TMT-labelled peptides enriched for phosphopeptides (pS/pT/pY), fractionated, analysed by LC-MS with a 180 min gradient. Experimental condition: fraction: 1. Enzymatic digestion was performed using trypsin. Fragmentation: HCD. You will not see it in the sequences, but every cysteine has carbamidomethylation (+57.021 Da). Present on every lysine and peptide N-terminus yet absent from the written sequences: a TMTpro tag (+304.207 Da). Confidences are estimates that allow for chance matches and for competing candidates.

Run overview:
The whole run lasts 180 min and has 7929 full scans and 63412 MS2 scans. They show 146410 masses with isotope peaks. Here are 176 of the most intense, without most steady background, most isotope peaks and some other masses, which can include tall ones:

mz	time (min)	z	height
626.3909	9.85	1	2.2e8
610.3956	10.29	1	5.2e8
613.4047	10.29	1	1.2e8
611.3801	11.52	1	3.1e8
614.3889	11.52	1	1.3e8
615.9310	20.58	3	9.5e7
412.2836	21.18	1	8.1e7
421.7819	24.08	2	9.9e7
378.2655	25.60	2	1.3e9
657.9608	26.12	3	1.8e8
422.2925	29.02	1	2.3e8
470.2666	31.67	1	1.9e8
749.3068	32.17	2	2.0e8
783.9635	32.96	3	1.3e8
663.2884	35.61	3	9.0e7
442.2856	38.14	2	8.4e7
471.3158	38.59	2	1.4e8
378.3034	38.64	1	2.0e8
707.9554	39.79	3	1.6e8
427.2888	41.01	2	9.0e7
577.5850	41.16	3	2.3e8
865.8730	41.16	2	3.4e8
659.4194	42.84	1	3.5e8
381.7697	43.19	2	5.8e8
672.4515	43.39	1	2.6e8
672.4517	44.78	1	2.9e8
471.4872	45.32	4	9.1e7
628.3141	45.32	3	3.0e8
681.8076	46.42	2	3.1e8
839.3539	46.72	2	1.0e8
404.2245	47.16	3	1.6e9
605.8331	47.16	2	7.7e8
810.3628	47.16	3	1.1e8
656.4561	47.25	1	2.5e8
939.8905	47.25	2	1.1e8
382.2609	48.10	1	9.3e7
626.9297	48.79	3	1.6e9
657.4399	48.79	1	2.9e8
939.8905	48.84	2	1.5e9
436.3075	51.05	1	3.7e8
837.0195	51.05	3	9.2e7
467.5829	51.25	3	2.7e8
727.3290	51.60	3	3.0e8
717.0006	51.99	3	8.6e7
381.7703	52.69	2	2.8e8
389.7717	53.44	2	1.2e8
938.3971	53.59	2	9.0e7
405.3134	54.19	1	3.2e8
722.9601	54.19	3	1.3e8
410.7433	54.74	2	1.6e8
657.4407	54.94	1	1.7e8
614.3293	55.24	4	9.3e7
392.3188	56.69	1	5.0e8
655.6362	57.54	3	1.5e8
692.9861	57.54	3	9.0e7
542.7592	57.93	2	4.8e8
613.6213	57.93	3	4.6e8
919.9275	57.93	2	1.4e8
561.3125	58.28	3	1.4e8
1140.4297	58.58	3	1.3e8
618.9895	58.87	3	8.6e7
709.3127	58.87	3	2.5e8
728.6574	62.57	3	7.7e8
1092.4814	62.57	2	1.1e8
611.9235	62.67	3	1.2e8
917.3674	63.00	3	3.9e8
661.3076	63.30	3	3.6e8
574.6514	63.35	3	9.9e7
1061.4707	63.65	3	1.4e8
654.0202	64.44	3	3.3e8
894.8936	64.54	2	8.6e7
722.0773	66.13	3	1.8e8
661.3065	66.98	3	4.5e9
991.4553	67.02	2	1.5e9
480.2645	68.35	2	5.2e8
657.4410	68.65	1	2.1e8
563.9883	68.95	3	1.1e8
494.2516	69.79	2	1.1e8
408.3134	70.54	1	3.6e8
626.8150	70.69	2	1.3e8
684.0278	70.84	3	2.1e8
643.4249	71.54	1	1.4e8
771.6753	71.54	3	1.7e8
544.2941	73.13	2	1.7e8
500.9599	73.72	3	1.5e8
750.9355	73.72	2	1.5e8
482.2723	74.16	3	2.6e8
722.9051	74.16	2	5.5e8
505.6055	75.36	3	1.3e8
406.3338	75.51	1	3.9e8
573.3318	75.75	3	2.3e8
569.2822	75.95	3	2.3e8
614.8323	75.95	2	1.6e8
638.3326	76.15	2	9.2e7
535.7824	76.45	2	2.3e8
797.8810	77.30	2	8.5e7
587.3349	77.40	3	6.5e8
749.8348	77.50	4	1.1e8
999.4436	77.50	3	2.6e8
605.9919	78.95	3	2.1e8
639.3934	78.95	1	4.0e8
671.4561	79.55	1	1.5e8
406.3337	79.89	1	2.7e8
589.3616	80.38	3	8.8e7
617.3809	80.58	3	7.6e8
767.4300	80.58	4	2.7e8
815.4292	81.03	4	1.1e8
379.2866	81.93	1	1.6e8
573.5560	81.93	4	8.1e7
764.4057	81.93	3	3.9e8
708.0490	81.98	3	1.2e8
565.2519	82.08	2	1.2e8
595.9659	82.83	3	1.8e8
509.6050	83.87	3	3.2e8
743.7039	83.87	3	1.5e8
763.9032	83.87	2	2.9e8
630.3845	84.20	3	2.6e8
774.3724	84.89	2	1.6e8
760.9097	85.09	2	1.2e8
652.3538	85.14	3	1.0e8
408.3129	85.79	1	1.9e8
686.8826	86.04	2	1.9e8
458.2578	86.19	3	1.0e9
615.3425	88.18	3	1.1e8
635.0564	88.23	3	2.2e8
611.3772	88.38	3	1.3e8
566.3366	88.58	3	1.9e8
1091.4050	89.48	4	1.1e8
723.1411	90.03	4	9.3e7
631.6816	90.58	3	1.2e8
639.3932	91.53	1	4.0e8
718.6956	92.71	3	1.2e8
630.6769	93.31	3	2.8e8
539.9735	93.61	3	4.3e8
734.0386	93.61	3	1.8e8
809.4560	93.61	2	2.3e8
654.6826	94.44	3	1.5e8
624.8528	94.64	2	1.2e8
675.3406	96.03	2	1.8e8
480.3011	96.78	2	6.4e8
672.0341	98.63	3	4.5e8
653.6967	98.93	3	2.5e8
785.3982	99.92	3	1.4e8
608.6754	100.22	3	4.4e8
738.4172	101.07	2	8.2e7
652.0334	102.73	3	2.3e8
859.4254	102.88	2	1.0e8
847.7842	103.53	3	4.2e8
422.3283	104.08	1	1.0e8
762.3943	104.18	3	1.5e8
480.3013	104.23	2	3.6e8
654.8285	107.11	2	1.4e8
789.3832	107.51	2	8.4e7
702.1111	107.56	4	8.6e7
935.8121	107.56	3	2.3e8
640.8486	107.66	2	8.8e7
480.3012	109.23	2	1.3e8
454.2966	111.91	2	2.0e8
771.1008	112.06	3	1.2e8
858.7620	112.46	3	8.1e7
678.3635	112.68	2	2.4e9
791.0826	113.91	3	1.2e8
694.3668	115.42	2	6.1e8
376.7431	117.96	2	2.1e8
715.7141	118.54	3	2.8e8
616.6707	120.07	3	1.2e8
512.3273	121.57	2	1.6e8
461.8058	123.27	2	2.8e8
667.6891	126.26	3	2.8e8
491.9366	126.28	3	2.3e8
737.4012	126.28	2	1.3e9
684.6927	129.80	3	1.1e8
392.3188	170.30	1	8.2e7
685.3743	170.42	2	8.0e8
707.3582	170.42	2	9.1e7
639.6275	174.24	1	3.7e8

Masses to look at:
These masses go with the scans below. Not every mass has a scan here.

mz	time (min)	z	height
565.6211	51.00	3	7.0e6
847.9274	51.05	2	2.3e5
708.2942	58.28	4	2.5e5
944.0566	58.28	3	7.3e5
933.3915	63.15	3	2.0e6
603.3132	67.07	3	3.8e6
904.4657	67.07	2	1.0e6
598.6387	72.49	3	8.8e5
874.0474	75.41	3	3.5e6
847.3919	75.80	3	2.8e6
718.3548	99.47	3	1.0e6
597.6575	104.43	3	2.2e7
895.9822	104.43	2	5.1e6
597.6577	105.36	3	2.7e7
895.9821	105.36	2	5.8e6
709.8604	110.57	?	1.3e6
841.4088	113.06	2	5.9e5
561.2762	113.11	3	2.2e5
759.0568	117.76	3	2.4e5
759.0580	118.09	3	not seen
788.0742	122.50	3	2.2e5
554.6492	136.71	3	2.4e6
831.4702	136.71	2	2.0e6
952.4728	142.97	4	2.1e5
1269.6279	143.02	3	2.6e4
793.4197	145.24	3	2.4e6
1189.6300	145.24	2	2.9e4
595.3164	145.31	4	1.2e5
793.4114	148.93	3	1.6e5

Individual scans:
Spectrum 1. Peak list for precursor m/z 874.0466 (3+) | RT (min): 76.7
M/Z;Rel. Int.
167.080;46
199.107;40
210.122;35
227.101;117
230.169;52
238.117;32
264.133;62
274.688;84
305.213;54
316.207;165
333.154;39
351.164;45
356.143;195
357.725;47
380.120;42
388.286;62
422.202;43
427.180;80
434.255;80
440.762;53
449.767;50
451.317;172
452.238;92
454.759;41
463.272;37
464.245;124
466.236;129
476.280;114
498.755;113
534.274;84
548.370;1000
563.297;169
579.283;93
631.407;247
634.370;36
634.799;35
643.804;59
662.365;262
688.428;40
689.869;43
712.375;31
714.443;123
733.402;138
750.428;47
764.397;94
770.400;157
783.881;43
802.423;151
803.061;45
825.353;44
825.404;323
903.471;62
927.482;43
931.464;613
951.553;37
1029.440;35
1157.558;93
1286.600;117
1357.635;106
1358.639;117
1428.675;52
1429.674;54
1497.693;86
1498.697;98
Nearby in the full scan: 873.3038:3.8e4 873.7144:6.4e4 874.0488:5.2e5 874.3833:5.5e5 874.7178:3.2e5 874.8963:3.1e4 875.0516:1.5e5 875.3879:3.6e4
Peak identities:
451.317  y1
548.370  y2
274.688  y2(2+)
927.482  y5
464.245  y5(2+)
434.255  b1
563.297  b2
662.365  b3
733.402  b4
1029.440  b6
631.407  y3-98
316.207  y3-98(2+)
498.755  y6-98(2+)
534.274  y7-98(2+)
802.423  b5-98
931.464  b6-98
1157.558  b8-98
1286.600  b9-98
1357.635  b10-98
1428.675  b11-98
634.370  a3
199.107  int PT
227.101  int EP
356.143  int EPE
380.120  int PTT(+79.97)
427.180  int PEEA
305.213  cleaved tag
1358.639  b10-98 M+1
1429.674  b11-98 M+1
Putative IDs:
1. EEVAS(+79.97)EPEEAAS(+79.97)PTT(+79.97)PK (98%)

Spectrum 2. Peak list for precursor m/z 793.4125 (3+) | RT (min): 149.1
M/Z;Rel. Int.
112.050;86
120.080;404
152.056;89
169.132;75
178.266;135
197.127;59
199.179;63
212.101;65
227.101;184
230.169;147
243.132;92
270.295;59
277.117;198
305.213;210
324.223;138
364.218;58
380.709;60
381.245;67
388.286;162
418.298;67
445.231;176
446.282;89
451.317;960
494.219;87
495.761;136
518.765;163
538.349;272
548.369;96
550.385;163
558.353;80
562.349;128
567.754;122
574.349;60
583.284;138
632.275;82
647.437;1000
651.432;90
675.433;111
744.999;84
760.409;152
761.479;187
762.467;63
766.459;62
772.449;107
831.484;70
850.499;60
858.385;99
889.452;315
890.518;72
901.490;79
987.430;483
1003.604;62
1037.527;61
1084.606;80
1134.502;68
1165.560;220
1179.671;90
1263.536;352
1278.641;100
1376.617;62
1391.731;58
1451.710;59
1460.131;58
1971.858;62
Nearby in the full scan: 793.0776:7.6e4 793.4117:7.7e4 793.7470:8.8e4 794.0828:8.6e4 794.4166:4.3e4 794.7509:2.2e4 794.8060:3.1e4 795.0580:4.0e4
Peak identities:
451.317  y1
550.385  y2
647.437  y3
324.223  y3(2+)
761.479  y4
381.245  y4(2+)
558.353  y7(2+)
858.385  b5
987.430  b6
1134.502  b7
1263.536  b8
1376.617  b9
574.349  b3-98
760.409  b5-98
889.452  b6-98
1165.560  b8-98
1278.641  b9-98
1391.731  b10-98
169.132  int PV-28
197.127  int PV
212.101  int NP
243.132  int EI
277.117  int EF
120.080  imm. F
305.213  cleaved tag
Putative IDs:
1. S(+79.97)LSADEFEILQNPVK (50%)
2. SLS(+79.97)ADEFEILQNPVK (40%)

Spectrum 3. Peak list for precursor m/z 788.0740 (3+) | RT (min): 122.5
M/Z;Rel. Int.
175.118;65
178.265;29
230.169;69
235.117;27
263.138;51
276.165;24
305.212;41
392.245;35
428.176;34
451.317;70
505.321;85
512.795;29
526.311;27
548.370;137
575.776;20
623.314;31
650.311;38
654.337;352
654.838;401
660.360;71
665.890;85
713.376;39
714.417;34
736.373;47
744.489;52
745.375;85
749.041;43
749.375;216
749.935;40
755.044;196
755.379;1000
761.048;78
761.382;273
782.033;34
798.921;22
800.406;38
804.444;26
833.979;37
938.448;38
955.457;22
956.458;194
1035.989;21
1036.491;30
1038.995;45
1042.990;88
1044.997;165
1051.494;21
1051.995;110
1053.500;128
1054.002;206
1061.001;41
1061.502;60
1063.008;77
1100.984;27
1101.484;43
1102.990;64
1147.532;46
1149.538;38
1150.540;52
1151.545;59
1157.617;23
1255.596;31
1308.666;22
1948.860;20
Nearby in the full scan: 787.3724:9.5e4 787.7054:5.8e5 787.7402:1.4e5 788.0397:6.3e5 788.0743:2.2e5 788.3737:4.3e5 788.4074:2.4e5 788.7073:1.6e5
Peak identities:
451.317  y1
548.370  y2
744.489  y4
505.321  y7(2+)
956.458  y15-18(2+)
660.360  b4-98
1255.596  b9-98
305.212  cleaved tag
Putative IDs:
1. QSGT(+79.97)PGFLT(+79.97)PPAPVPK (30%)
2. QS(+79.97)GTPGFLT(+79.97)PPAPVPK (5%)

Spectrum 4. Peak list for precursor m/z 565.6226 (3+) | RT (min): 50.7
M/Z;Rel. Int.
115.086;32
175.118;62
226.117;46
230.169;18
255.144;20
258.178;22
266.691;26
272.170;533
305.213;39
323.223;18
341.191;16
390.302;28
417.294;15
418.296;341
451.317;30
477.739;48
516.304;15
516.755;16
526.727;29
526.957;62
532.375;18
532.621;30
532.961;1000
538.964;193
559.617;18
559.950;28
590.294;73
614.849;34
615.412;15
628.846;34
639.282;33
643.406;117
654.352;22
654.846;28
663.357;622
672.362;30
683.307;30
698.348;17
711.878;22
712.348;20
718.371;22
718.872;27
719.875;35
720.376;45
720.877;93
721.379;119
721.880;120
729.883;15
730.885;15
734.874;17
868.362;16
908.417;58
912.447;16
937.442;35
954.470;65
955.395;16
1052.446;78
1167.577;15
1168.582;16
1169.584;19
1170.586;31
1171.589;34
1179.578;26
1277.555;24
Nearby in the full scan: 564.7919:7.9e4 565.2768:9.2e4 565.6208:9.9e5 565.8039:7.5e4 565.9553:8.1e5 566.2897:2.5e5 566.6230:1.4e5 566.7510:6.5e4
Peak identities:
175.118  y1
272.170  y2
868.362  y7
955.395  y8
1052.446  y9
526.727  y9(2+)
1277.555  y11
639.282  y11(2+)
418.296  b1
643.406  b3
628.846  b9(2+)
712.348  b10(2+)
255.144  y2-17
341.191  y3-98
954.470  y9-98
477.739  y9-98(2+)
1179.578  y11-98
590.294  y11-98(2+)
663.357  b10-98(2+)
711.878  b11-98(2+)
390.302  a1
615.412  a3
532.961  precursor-98(3+)
559.617  precursor-18(3+)
559.950  precursor-17(3+)
226.117  int PQ
305.213  cleaved tag
Putative IDs:
1. LPQPSSGRES(+79.97)PR (99%)

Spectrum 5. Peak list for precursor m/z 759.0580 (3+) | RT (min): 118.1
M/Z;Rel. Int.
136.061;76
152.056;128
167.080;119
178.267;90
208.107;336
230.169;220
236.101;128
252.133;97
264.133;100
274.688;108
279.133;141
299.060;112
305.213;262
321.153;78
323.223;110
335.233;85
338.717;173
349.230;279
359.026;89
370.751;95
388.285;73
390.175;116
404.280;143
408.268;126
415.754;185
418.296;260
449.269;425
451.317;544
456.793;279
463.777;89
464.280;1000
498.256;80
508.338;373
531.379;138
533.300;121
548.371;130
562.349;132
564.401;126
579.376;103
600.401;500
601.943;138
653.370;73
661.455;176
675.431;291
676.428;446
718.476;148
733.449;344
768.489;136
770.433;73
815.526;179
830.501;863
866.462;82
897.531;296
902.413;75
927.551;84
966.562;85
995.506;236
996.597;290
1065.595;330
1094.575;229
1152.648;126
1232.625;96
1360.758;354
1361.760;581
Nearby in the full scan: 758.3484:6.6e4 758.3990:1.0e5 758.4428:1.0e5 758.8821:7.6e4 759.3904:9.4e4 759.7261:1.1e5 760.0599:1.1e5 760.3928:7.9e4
Peak identities:
451.317  y1
508.338  y2
579.376  y3
676.428  y4
338.717  y4(2+)
733.449  y5
830.501  y6
415.754  y6(2+)
927.551  y7
464.280  y7(2+)
418.296  b1
531.379  b2
866.462  b5
995.506  b6
1094.575  b7
562.349  y3-17
600.401  b3-98
768.489  b5-98
897.531  b6-98
996.597  b7-98
252.133  int PPG
305.213  cleaved tag
Putative IDs:
1. LLS(+79.97)PAEVSS(+79.97)PPGPAGK (85%)
2. LLS(+79.97)PAEVS(+79.97)SPPGPAGK (15%)

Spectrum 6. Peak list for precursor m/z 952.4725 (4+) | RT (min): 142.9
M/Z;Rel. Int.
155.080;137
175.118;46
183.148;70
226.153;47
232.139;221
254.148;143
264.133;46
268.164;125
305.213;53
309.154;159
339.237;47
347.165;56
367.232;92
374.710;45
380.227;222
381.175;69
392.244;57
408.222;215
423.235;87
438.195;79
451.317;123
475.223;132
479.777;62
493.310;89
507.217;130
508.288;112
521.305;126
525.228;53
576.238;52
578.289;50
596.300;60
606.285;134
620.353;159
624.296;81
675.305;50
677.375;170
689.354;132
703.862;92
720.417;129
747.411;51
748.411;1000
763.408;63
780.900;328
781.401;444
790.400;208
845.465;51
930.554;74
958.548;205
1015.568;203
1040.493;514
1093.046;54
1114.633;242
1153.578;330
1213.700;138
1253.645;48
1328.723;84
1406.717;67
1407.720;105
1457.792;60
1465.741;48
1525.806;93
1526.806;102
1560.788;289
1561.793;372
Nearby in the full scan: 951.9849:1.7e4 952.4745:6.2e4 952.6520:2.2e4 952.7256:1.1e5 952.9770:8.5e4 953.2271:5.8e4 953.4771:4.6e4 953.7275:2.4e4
Peak identities:
175.118  y1
232.139  y2
347.165  y3
475.223  y4
689.354  y6
790.400  y7
1040.493  y9
1153.578  y10
1406.717  y13
703.862  y13(2+)
1560.788  y15
780.900  y15(2+)
392.244  b1
620.353  b3
677.375  b4
748.411  b5
845.465  b6
958.548  b7
1015.568  b8
1114.633  b9
1213.700  b10
1328.723  b11
1525.806  b13-98
720.417  a5
930.554  a7
155.080  int PG
254.148  int VPG
268.164  int PIG
309.154  int PGPG
367.232  int PIGV
381.175  int PPGE
408.222  int PGPGV
438.195  int PPGEG
521.305  int PGPGVI
525.228  int PPGEGS
305.213  cleaved tag
781.401  y15(2+) M+1
1407.720  y13 M+1
1526.806  b13-98 M+1
1561.793  y15 M+1
Putative IDs:
1. SLDGAPIGVVDQS(+79.97)PPGEGSVPGPGVISYTTIQDGR (95%)

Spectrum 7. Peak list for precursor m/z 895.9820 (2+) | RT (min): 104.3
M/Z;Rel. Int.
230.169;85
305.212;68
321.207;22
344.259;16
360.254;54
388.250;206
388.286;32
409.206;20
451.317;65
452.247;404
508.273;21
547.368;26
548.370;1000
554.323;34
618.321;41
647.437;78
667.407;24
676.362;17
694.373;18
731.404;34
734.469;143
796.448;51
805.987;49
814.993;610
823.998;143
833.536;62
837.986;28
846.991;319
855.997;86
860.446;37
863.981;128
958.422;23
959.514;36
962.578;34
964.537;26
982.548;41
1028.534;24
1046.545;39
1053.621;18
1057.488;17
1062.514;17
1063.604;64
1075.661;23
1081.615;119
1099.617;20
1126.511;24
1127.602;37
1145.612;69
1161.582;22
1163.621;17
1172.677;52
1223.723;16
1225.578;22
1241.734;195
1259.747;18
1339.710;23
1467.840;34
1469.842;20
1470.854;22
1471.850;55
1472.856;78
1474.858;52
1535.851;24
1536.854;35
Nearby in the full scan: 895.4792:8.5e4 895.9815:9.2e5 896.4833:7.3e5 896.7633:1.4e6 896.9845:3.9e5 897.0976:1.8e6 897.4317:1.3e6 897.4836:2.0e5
Peak identities:
451.317  y1
548.370  y2
647.437  y3
734.469  y4
833.536  y5
962.578  y6
1075.661  y7
1339.710  y9
452.247  b1
958.422  b5
1057.488  b6
1241.734  y9-98
618.321  b3-98
731.404  b4-98
860.446  b5-98
959.514  b6-98
1046.545  b7-98
1126.511  b7-18
1145.612  b8-98
1225.578  b8-18
846.991  precursor-98(2+)
863.981  precursor-64(2+)
305.212  cleaved tag
Putative IDs:
1. M(+15.99)PS(+79.97)LEVSVPK (99%)

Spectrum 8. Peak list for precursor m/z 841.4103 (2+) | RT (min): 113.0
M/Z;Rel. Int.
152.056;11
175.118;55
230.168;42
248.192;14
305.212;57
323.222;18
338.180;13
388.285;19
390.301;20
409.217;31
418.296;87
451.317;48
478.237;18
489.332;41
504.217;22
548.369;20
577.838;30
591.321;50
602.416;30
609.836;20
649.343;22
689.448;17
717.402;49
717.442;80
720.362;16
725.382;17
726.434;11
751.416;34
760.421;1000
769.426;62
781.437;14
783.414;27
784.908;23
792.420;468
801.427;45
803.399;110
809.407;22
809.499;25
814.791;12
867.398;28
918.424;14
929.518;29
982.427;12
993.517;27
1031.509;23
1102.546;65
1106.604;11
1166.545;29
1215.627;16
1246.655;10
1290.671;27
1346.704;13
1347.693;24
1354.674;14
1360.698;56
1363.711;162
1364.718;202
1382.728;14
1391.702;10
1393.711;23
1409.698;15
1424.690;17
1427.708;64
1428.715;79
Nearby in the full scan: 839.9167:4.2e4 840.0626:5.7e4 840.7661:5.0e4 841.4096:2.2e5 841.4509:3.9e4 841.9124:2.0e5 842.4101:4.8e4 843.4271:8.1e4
Peak identities:
175.118  y1
338.180  y2
409.217  y3
418.296  b1
489.332  b2
602.416  b3
717.442  b4
993.517  b6
1106.604  b7
478.237  y4-98
591.321  y5-98
720.362  y6-98
867.398  y7-98
982.427  y8-98
1166.545  y10-98
929.518  b6-64
1246.655  b9-98
390.301  a1
689.448  a4
792.420  precursor-98(2+)
809.407  precursor-64(2+)
305.212  cleaved tag
Putative IDs:
1. LALDM(+15.99)EIS(+79.97)AYR (99%)

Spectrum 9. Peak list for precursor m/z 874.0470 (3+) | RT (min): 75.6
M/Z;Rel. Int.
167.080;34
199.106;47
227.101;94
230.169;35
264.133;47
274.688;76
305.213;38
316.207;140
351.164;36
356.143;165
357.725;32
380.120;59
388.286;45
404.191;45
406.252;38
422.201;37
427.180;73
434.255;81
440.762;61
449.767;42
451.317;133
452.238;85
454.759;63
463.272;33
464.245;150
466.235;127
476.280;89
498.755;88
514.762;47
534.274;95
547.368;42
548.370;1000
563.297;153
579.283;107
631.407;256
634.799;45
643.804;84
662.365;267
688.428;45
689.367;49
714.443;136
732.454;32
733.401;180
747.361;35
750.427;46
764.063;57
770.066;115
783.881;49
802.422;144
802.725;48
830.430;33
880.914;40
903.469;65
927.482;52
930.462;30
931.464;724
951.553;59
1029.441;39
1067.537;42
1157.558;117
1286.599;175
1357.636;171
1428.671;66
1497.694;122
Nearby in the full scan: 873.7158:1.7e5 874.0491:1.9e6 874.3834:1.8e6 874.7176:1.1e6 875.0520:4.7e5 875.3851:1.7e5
The same precursor as scan 1. Shared peaks include that scan's b3, b4, b6, y1, y2, y2(2+), y5 and y5(2+).
Peak identities:
451.317  y1
548.370  y2
274.688  y2(2+)
830.430  y4
927.482  y5
464.245  y5(2+)
434.255  b1
563.297  b2
662.365  b3
733.401  b4
1029.441  b6
631.407  y3-98
316.207  y3-98(2+)
732.454  y4-98
498.755  y6-98(2+)
1067.537  y7-98
534.274  y7-98(2+)
747.361  y11-98(2+)
802.422  b5-98
931.464  b6-98
1157.558  b8-98
1286.599  b9-98
1357.636  b10-98
1428.671  b11-98
199.106  int PT
227.101  int EP
356.143  int EPE
380.120  int PTT(+79.97)
427.180  int PEEA
305.213  cleaved tag
Putative IDs:
1. EEVAS(+79.97)EPEEAAS(+79.97)PTT(+79.97)PK (98%)

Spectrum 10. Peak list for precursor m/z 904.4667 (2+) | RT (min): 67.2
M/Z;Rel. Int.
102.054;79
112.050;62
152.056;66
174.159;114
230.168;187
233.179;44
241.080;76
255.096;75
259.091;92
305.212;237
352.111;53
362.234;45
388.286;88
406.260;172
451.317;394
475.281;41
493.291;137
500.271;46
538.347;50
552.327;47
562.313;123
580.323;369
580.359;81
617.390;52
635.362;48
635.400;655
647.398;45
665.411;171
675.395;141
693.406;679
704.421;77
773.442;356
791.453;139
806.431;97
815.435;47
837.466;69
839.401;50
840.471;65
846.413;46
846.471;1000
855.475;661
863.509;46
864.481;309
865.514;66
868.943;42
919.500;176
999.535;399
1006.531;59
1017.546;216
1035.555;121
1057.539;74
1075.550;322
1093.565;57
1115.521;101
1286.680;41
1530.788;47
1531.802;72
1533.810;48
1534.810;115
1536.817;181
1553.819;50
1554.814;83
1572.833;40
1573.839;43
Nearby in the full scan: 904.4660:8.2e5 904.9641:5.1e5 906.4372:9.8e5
Peak identities:
451.317  y1
538.347  y2
635.400  y3
1115.521  y7
406.260  b1
493.291  b2
580.323  b3
693.406  b4
919.500  b6
1006.531  b7
617.390  y3-18
704.421  y4-98
791.453  y5-98
1017.546  y7-98
475.281  b2-18
562.313  b3-18
675.395  b4-18
1075.550  b8-98
552.327  a3
665.411  a4
855.475  precursor-98(2+)
102.054  imm. E
305.212  cleaved tag
Putative IDs:
1. TSSLPESS(+79.97)PSK (99%)

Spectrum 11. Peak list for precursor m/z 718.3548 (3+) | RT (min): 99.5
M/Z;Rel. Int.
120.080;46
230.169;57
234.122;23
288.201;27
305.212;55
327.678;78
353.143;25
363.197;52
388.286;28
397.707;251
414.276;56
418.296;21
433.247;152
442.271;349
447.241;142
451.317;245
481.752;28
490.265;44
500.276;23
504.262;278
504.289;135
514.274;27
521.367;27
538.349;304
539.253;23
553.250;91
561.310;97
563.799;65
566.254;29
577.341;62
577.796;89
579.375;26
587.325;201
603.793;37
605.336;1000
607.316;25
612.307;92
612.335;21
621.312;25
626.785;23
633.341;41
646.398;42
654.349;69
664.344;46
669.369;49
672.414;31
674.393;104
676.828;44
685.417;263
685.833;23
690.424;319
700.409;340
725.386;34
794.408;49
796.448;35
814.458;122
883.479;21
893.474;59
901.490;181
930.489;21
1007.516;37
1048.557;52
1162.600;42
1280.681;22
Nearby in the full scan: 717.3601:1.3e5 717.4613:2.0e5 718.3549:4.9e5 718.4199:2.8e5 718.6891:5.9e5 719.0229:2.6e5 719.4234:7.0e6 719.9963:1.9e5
Peak identities:
451.317  y1
538.349  y2
685.417  y3
814.458  y4
901.490  y5
1048.557  y6
1162.600  y7
442.271  b1
654.349  b3
327.678  b3(2+)
725.386  b4
363.197  b4(2+)
553.250  b7(2+)
626.785  b8(2+)
796.448  y4-18
883.479  y5-18
794.408  b5-98
397.707  b5-98(2+)
893.474  b6-98
447.241  b6-98(2+)
1007.516  b7-98
504.262  b7-98(2+)
577.796  b8-98(2+)
621.312  b9-98(2+)
685.833  b10-98(2+)
414.276  a1
120.080  imm. F
305.212  cleaved tag
Putative IDs:
1. HPDAS(+79.97)VNFSEFSK (99%)

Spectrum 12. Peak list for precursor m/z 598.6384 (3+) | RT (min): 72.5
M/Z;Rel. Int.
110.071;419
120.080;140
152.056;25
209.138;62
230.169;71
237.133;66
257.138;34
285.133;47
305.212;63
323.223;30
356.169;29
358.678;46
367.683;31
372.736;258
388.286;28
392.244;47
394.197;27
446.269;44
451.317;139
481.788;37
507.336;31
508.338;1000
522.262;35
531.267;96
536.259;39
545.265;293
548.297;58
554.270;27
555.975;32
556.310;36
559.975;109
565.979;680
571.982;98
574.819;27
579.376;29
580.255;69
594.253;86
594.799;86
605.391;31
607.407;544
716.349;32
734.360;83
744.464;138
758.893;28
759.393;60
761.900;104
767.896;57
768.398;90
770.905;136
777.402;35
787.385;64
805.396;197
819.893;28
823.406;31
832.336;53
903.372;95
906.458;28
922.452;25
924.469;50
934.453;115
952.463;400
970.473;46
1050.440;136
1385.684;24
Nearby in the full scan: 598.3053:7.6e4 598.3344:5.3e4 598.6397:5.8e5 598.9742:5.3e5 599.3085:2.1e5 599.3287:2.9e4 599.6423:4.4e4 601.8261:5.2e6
Peak identities:
451.317  y1
508.338  y2
607.407  y3
744.464  y4
372.736  y4(2+)
446.269  y5(2+)
481.788  y6(2+)
574.819  y8(2+)
392.244  b1
832.336  b5
903.372  b6
1050.440  b7
594.253  b8(2+)
548.297  b3-98
734.360  b5-98
805.396  b6-98
952.463  b7-98
545.265  b8-98(2+)
594.799  b9-98(2+)
565.979  precursor-98(3+)
209.138  int HV-28
237.133  int HV
257.138  int FH-28
285.133  int FH
356.169  int AFH
110.071  imm. H
120.080  imm. F
305.212  cleaved tag
Putative IDs:
1. SS(+79.97)SGEAFHVGK (50%)
2. SSS(+79.97)GEAFHVGK (45%)

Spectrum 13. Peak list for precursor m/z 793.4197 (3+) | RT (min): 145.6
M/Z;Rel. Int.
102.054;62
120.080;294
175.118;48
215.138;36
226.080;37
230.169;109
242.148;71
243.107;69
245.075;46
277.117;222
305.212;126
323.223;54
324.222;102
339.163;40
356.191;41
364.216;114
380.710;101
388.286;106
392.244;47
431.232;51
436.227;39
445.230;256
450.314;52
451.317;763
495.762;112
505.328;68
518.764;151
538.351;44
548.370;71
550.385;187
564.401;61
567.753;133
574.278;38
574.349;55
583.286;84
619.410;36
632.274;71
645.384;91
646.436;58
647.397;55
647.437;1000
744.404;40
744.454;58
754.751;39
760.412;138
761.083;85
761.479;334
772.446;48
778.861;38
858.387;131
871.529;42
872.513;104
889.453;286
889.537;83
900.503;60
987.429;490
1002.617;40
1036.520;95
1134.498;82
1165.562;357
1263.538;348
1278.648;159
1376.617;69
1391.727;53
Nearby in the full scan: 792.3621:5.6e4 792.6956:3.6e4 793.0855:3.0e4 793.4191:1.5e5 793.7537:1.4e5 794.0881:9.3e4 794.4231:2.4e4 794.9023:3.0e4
Peak identities:
451.317  y1
550.385  y2
647.437  y3
324.222  y3(2+)
761.479  y4
889.537  y5
1002.617  y6
392.244  b1
505.328  b2
858.387  b5
987.429  b6
1134.498  b7
1263.538  b8
1376.617  b9
744.454  y4-17
872.513  y5-17
574.349  b3-98
645.384  b4-98
760.412  b5-98
889.453  b6-98
1036.520  b7-98
1165.562  b8-98
1278.648  b9-98
1391.727  b10-98
242.148  int LQ
243.107  int QN
245.075  int DE
277.117  int EF
356.191  int LQN
102.054  imm. E
120.080  imm. F
305.212  cleaved tag
Putative IDs:
1. SLS(+79.97)ADEFEILQNPVK (98%)

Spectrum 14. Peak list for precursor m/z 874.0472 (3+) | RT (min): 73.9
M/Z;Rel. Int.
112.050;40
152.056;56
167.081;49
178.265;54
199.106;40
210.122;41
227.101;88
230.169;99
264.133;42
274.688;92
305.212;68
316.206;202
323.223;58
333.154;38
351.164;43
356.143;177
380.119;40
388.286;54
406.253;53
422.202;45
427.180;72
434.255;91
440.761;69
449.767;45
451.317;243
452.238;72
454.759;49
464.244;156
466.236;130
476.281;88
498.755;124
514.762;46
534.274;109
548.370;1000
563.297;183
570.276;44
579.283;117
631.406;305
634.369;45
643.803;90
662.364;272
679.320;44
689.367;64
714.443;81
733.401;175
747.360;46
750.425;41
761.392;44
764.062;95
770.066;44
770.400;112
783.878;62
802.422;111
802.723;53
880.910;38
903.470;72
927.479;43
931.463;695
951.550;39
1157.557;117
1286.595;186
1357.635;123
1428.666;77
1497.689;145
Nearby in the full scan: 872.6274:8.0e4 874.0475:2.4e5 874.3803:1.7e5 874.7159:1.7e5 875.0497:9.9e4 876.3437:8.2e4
Same precursor as scan 9, but 2 min earlier. Recurring here: that scan's b2, b3, b4, y1, y2, y2(2+), y5 and y5(2+).
Peak identities:
451.317  y1
548.370  y2
274.688  y2(2+)
927.479  y5
464.244  y5(2+)
434.255  b1
563.297  b2
662.364  b3
733.401  b4
631.406  y3-98
316.206  y3-98(2+)
498.755  y6-98(2+)
534.274  y7-98(2+)
747.360  y11-98(2+)
802.422  b5-98
931.463  b6-98
1157.557  b8-98
1286.595  b9-98
1357.635  b10-98
1428.666  b11-98
634.369  a3
199.106  int PT
227.101  int EP
356.143  int EPE
380.119  int PTT(+79.97)
427.180  int PEEA
305.212  cleaved tag
Putative IDs:
1. EEVAS(+79.97)EPEEAAS(+79.97)PTT(+79.97)PK (99%)

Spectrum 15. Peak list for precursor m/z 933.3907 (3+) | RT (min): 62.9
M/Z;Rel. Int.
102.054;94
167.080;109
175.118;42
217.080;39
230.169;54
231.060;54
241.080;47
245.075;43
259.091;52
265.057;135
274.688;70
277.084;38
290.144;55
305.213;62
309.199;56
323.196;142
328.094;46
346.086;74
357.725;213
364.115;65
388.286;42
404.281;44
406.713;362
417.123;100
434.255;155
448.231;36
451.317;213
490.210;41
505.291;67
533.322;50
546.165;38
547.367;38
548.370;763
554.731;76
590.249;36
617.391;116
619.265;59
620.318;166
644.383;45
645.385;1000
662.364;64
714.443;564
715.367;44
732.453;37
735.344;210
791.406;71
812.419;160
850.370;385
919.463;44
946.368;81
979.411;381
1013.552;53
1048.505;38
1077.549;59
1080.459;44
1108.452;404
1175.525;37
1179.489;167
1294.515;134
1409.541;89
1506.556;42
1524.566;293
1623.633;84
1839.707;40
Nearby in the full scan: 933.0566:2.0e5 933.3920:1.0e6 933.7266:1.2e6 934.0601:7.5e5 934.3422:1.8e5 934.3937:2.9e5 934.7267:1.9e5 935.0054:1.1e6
Peak identities:
451.317  y1
548.370  y2
274.688  y2(2+)
715.367  y3
812.419  y4
406.713  y4(2+)
1175.525  y7
434.255  b1
505.291  b2
620.318  b3
735.344  b4
850.370  b5
979.411  b6
1108.452  b7
1179.489  b8
1294.515  b9
1409.541  b10
1524.566  b11
1623.633  b12
1839.707  b14
617.391  y3-98
309.199  y3-98(2+)
714.443  y4-98
357.725  y4-98(2+)
1077.549  y7-98
1506.556  b11-18
1080.459  a7
217.080  int SE
231.060  int DD
241.080  int EE-18
245.075  int DE
259.091  int EE
265.057  int PS(+79.97)
277.084  int EM(+15.99)
346.086  int DDD
364.115  int SEM(+15.99)
417.123  int ADDD
102.054  imm. E
305.213  cleaved tag
Putative IDs:
1. EADDDEEADDDVSEM(+15.99)PS(+79.97)PK (99%)

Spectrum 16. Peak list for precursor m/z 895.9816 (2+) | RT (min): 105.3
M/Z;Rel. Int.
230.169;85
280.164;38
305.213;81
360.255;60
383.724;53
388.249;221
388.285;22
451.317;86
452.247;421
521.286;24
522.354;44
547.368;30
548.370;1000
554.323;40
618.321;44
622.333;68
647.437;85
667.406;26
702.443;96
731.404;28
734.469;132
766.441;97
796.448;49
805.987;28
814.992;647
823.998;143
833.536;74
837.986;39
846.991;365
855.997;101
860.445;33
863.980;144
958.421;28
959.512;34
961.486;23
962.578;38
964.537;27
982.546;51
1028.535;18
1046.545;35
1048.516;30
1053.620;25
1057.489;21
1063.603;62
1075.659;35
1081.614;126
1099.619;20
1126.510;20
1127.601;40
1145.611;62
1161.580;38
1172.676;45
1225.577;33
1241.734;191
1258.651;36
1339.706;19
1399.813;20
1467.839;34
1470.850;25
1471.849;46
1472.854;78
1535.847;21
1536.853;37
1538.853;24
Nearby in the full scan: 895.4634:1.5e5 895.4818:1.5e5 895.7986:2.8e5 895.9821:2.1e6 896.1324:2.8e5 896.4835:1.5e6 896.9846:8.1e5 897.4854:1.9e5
The same precursor as scan 7. The peaks in common include that scan's y1, y2, y3, y4, y5, y6, y7 and y9.
Peak identities:
451.317  y1
548.370  y2
647.437  y3
734.469  y4
833.536  y5
962.578  y6
1075.659  y7
1339.706  y9
452.247  b1
958.421  b5
1057.489  b6
1241.734  y9-98
618.321  b3-98
731.404  b4-98
860.445  b5-98
959.512  b6-98
1046.545  b7-98
1126.510  b7-18
1145.611  b8-98
1225.577  b8-18
846.991  precursor-98(2+)
863.980  precursor-64(2+)
305.213  cleaved tag
Putative IDs:
1. M(+15.99)PS(+79.97)LEVSVPK (99%)

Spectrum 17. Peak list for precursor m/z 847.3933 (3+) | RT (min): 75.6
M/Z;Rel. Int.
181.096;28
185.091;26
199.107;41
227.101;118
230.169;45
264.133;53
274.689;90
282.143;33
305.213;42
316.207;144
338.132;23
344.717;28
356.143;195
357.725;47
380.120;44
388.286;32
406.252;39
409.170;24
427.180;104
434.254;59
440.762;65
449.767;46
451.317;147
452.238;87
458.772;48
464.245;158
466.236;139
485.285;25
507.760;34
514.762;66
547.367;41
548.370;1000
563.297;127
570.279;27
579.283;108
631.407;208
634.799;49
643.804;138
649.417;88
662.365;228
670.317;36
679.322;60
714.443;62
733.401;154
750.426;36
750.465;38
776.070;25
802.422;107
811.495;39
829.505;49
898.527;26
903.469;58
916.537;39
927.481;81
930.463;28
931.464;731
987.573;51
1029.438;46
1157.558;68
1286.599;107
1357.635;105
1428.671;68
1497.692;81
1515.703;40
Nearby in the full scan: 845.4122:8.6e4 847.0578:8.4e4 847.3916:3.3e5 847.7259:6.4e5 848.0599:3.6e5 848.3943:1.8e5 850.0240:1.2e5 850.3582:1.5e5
Against scan 1, the neutral mass is about 79.96 Da lighter. Recurring here: that scan's b3, b4, b6, y1, y2, y2(2+), y5 and y5(2+).
Peak identities:
451.317  y1
548.370  y2
274.689  y2(2+)
927.481  y5
464.245  y5(2+)
507.760  y6(2+)
434.254  b1
563.297  b2
662.365  b3
733.401  b4
1029.438  b6
631.407  y3-98
316.207  y3-98(2+)
829.505  y5-98
916.537  y6-98
458.772  y6-98(2+)
987.573  y7-98
570.279  y8-17(2+)
634.799  y9-17(2+)
802.422  b5-98
931.464  b6-98
1157.558  b8-98
1286.599  b9-98
1357.635  b10-98
1428.671  b11-98
1515.703  b12-98
181.096  int PT-18
185.091  int SP
199.107  int PT
227.101  int EP
338.132  int EPE-18
356.143  int EPE
380.120  int PTT(+79.97)
427.180  int PEEA
305.213  cleaved tag
Putative IDs:
1. EEVAS(+79.97)EPEEAASPTT(+79.97)PK (85%)
2. EEVAS(+79.97)EPEEAASPT(+79.97)TPK (10%)

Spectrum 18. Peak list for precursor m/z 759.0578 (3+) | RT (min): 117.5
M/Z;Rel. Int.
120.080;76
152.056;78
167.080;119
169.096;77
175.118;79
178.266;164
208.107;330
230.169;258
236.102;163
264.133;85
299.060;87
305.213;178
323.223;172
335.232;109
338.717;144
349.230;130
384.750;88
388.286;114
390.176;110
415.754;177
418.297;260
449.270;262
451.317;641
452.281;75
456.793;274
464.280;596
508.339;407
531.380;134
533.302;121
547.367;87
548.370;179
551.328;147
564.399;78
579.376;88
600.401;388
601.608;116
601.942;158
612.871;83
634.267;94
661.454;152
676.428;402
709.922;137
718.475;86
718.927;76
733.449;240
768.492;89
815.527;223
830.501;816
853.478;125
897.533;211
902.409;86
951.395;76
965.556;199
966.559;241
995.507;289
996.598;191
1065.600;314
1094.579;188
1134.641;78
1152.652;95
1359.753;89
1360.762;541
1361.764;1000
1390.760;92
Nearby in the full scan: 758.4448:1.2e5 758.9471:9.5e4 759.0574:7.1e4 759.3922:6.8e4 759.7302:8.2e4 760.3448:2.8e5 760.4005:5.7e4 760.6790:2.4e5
Same precursor as scan 5. The peaks in common include that scan's y2, y3, y4, y4(2+), y5, y6, y6(2+) and y7(2+).
Peak identities:
451.317  y1
508.339  y2
579.376  y3
676.428  y4
338.717  y4(2+)
733.449  y5
830.501  y6
415.754  y6(2+)
464.280  y7(2+)
418.297  b1
531.380  b2
995.507  b6
1094.579  b7
600.401  b3-98
768.492  b5-98
897.533  b6-98
996.598  b7-98
169.096  int PA
305.213  cleaved tag
Putative IDs:
1. LLS(+79.97)PAEVSS(+79.97)PPGPAGK (80%)
2. LLS(+79.97)PAEVS(+79.97)SPPGPAGK (15%)

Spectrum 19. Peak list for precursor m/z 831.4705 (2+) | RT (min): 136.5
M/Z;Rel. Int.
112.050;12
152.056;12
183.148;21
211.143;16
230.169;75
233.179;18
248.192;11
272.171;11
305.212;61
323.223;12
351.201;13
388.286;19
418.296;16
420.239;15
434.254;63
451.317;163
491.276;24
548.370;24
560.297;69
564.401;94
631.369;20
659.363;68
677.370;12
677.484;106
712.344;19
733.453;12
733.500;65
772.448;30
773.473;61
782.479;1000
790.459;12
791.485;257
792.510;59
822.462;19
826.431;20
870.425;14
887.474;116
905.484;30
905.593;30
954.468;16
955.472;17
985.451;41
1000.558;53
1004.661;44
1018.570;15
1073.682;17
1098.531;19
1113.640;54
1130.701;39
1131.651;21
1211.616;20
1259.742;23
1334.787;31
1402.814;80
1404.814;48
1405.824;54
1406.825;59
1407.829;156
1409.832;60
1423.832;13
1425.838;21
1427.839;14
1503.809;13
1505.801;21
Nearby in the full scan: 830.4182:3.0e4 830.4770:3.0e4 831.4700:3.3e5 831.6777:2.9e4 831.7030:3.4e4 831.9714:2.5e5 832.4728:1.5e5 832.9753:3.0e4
Peak identities:
451.317  y1
564.401  y2
677.484  y3
792.510  y4
905.593  y5
1004.661  y6
434.254  b1
491.276  b2
870.425  b5
985.451  b6
1098.531  b7
1211.616  b8
1073.682  y7-98
1130.701  y8-98
560.297  b3-98
659.363  b4-98
772.448  b5-98
887.474  b6-98
1000.558  b7-98
1113.640  b8-98
782.479  precursor-98(2+)
822.462  precursor-18(2+)
305.212  cleaved tag
Putative IDs:
1. EGS(+79.97)VLDILK (99%)

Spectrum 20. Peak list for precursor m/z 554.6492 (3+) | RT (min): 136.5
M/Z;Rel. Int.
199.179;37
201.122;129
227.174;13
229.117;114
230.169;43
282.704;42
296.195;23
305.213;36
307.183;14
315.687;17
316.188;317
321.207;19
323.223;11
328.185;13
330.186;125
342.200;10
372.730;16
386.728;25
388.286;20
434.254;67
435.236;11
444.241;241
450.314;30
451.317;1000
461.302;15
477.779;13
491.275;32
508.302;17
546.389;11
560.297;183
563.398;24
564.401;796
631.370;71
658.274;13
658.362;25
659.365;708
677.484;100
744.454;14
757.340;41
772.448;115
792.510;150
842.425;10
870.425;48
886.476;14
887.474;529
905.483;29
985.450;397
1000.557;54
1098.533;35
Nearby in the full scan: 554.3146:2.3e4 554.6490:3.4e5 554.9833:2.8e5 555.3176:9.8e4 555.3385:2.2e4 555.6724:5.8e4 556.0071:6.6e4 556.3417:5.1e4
Same neutral mass as scan 19, in a different charge state and at about the same time. The peaks in common include scan 19's b2, b5, b6, b7, y1, y2, y3 and y4.
Peak identities:
451.317  y1
564.401  y2
282.704  y2(2+)
677.484  y3
792.510  y4
434.254  b1
491.275  b2
658.274  b3
757.340  b4
870.425  b5
985.450  b6
1098.533  b7
546.389  y2-18
560.297  b3-98
659.365  b4-98
772.448  b5-98
887.474  b6-98
1000.557  b7-98
842.425  a5
199.179  int IL-28
201.122  int LD-28
227.174  int IL
229.117  int LD
328.185  int VLD
342.200  int LDI
305.213  cleaved tag
Putative IDs:
1. EGS(+79.97)VLDILK (99%)

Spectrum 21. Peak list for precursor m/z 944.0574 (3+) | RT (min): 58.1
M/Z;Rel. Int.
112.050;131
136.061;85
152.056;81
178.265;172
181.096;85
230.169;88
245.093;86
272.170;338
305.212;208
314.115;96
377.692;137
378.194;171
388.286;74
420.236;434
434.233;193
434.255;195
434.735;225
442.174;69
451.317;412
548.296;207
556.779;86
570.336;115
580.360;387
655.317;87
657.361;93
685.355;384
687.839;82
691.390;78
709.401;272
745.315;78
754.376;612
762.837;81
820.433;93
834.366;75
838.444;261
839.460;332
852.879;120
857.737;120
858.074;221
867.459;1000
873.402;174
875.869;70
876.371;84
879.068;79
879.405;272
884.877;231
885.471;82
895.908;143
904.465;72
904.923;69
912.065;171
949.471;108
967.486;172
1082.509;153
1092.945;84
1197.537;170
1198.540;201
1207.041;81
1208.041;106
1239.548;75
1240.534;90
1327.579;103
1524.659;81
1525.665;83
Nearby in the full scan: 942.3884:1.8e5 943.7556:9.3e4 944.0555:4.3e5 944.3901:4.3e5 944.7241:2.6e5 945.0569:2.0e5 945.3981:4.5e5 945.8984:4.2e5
Peak identities:
451.317  y1
580.360  y2
709.401  y3
838.444  y4
967.486  y5
1082.509  y6
1197.537  y7
434.255  b1
548.296  b3
685.355  b4
691.390  y3-18
820.433  y4-18
949.471  y5-18
1092.945  y15-98(2+)
754.376  b5-98
377.692  b5-98(2+)
867.459  b6-98
434.233  b6-98(2+)
657.361  a4
245.093  int PM(+15.99)
305.212  cleaved tag
1198.540  y7 M+1
Putative IDs:
1. EGGHS(+79.97)LPM(+15.99)S(+79.97)QEDDEEEEK (99%)

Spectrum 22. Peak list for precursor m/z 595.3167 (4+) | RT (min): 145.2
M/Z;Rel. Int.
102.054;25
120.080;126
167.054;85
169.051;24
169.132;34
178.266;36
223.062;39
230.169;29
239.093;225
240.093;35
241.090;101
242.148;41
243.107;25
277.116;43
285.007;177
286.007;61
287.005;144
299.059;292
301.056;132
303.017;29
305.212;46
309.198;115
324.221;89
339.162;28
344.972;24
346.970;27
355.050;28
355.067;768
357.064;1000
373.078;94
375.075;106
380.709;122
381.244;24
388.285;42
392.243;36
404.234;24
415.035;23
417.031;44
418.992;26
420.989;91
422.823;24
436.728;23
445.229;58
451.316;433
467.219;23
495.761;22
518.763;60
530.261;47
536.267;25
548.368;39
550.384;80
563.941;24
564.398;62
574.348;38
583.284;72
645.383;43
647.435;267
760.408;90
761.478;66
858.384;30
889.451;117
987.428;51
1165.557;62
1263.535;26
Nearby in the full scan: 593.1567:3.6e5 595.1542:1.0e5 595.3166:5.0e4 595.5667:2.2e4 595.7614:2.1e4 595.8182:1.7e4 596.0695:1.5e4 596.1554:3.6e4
The same neutral mass as scan 13, in a different charge state and at about the same time. Shared peaks include scan 13's b5, b6, b8, y1, y2, y3, y3(2+) and y4.
Peak identities:
451.316  y1
550.384  y2
647.435  y3
324.221  y3(2+)
761.478  y4
381.244  y4(2+)
392.243  b1
858.384  b5
987.428  b6
1263.535  b8
574.348  b3-98
645.383  b4-98
760.408  b5-98
889.451  b6-98
1165.557  b8-98
102.054  imm. E
120.080  imm. F
305.212  cleaved tag
Putative IDs:
1. SLS(+79.97)ADEFEILQNPVK (95%)

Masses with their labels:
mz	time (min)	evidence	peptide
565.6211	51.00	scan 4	LPQPSSGRES(+79.97)PR
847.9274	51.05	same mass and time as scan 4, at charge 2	LPQPSSGRES(+79.97)PR
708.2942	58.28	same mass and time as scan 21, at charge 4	EGGHS(+79.97)LPM(+15.99)S(+79.97)QEDDEEEEK
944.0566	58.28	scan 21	EGGHS(+79.97)LPM(+15.99)S(+79.97)QEDDEEEEK
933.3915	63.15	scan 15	EADDDEEADDDVSEM(+15.99)PS(+79.97)PK
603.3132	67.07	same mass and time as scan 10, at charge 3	TSSLPESS(+79.97)PSK
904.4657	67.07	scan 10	TSSLPESS(+79.97)PSK
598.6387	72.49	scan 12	SS(+79.97)SGEAFHVGK (site uncertain)
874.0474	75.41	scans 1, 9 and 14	EEVAS(+79.97)EPEEAAS(+79.97)PTT(+79.97)PK
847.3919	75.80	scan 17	EEVAS(+79.97)EPEEAASPTT(+79.97)PK (site uncertain)
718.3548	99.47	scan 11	HPDAS(+79.97)VNFSEFSK
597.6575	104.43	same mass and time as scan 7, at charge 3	M(+15.99)PS(+79.97)LEVSVPK
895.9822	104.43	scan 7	M(+15.99)PS(+79.97)LEVSVPK
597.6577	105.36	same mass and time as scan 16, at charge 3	M(+15.99)PS(+79.97)LEVSVPK
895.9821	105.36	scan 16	M(+15.99)PS(+79.97)LEVSVPK
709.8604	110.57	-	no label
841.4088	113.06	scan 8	LALDM(+15.99)EIS(+79.97)AYR
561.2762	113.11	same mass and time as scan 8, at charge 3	LALDM(+15.99)EIS(+79.97)AYR
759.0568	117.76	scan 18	LLS(+79.97)PAEVSS(+79.97)PPGPAGK (site uncertain)
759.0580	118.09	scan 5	LLS(+79.97)PAEVSS(+79.97)PPGPAGK (site uncertain)
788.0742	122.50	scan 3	QSGT(+79.97)PGFLT(+79.97)PPAPVPK (only a guess)
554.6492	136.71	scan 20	EGS(+79.97)VLDILK
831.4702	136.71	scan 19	EGS(+79.97)VLDILK
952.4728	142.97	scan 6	SLDGAPIGVVDQS(+79.97)PPGEGSVPGPGVISYTTIQDGR
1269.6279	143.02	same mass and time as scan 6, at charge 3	SLDGAPIGVVDQS(+79.97)PPGEGSVPGPGVISYTTIQDGR
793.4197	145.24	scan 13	SLS(+79.97)ADEFEILQNPVK
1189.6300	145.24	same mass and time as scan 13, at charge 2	SLS(+79.97)ADEFEILQNPVK
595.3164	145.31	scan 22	SLS(+79.97)ADEFEILQNPVK
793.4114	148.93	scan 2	S(+79.97)LSADEFEILQNPVK (site uncertain)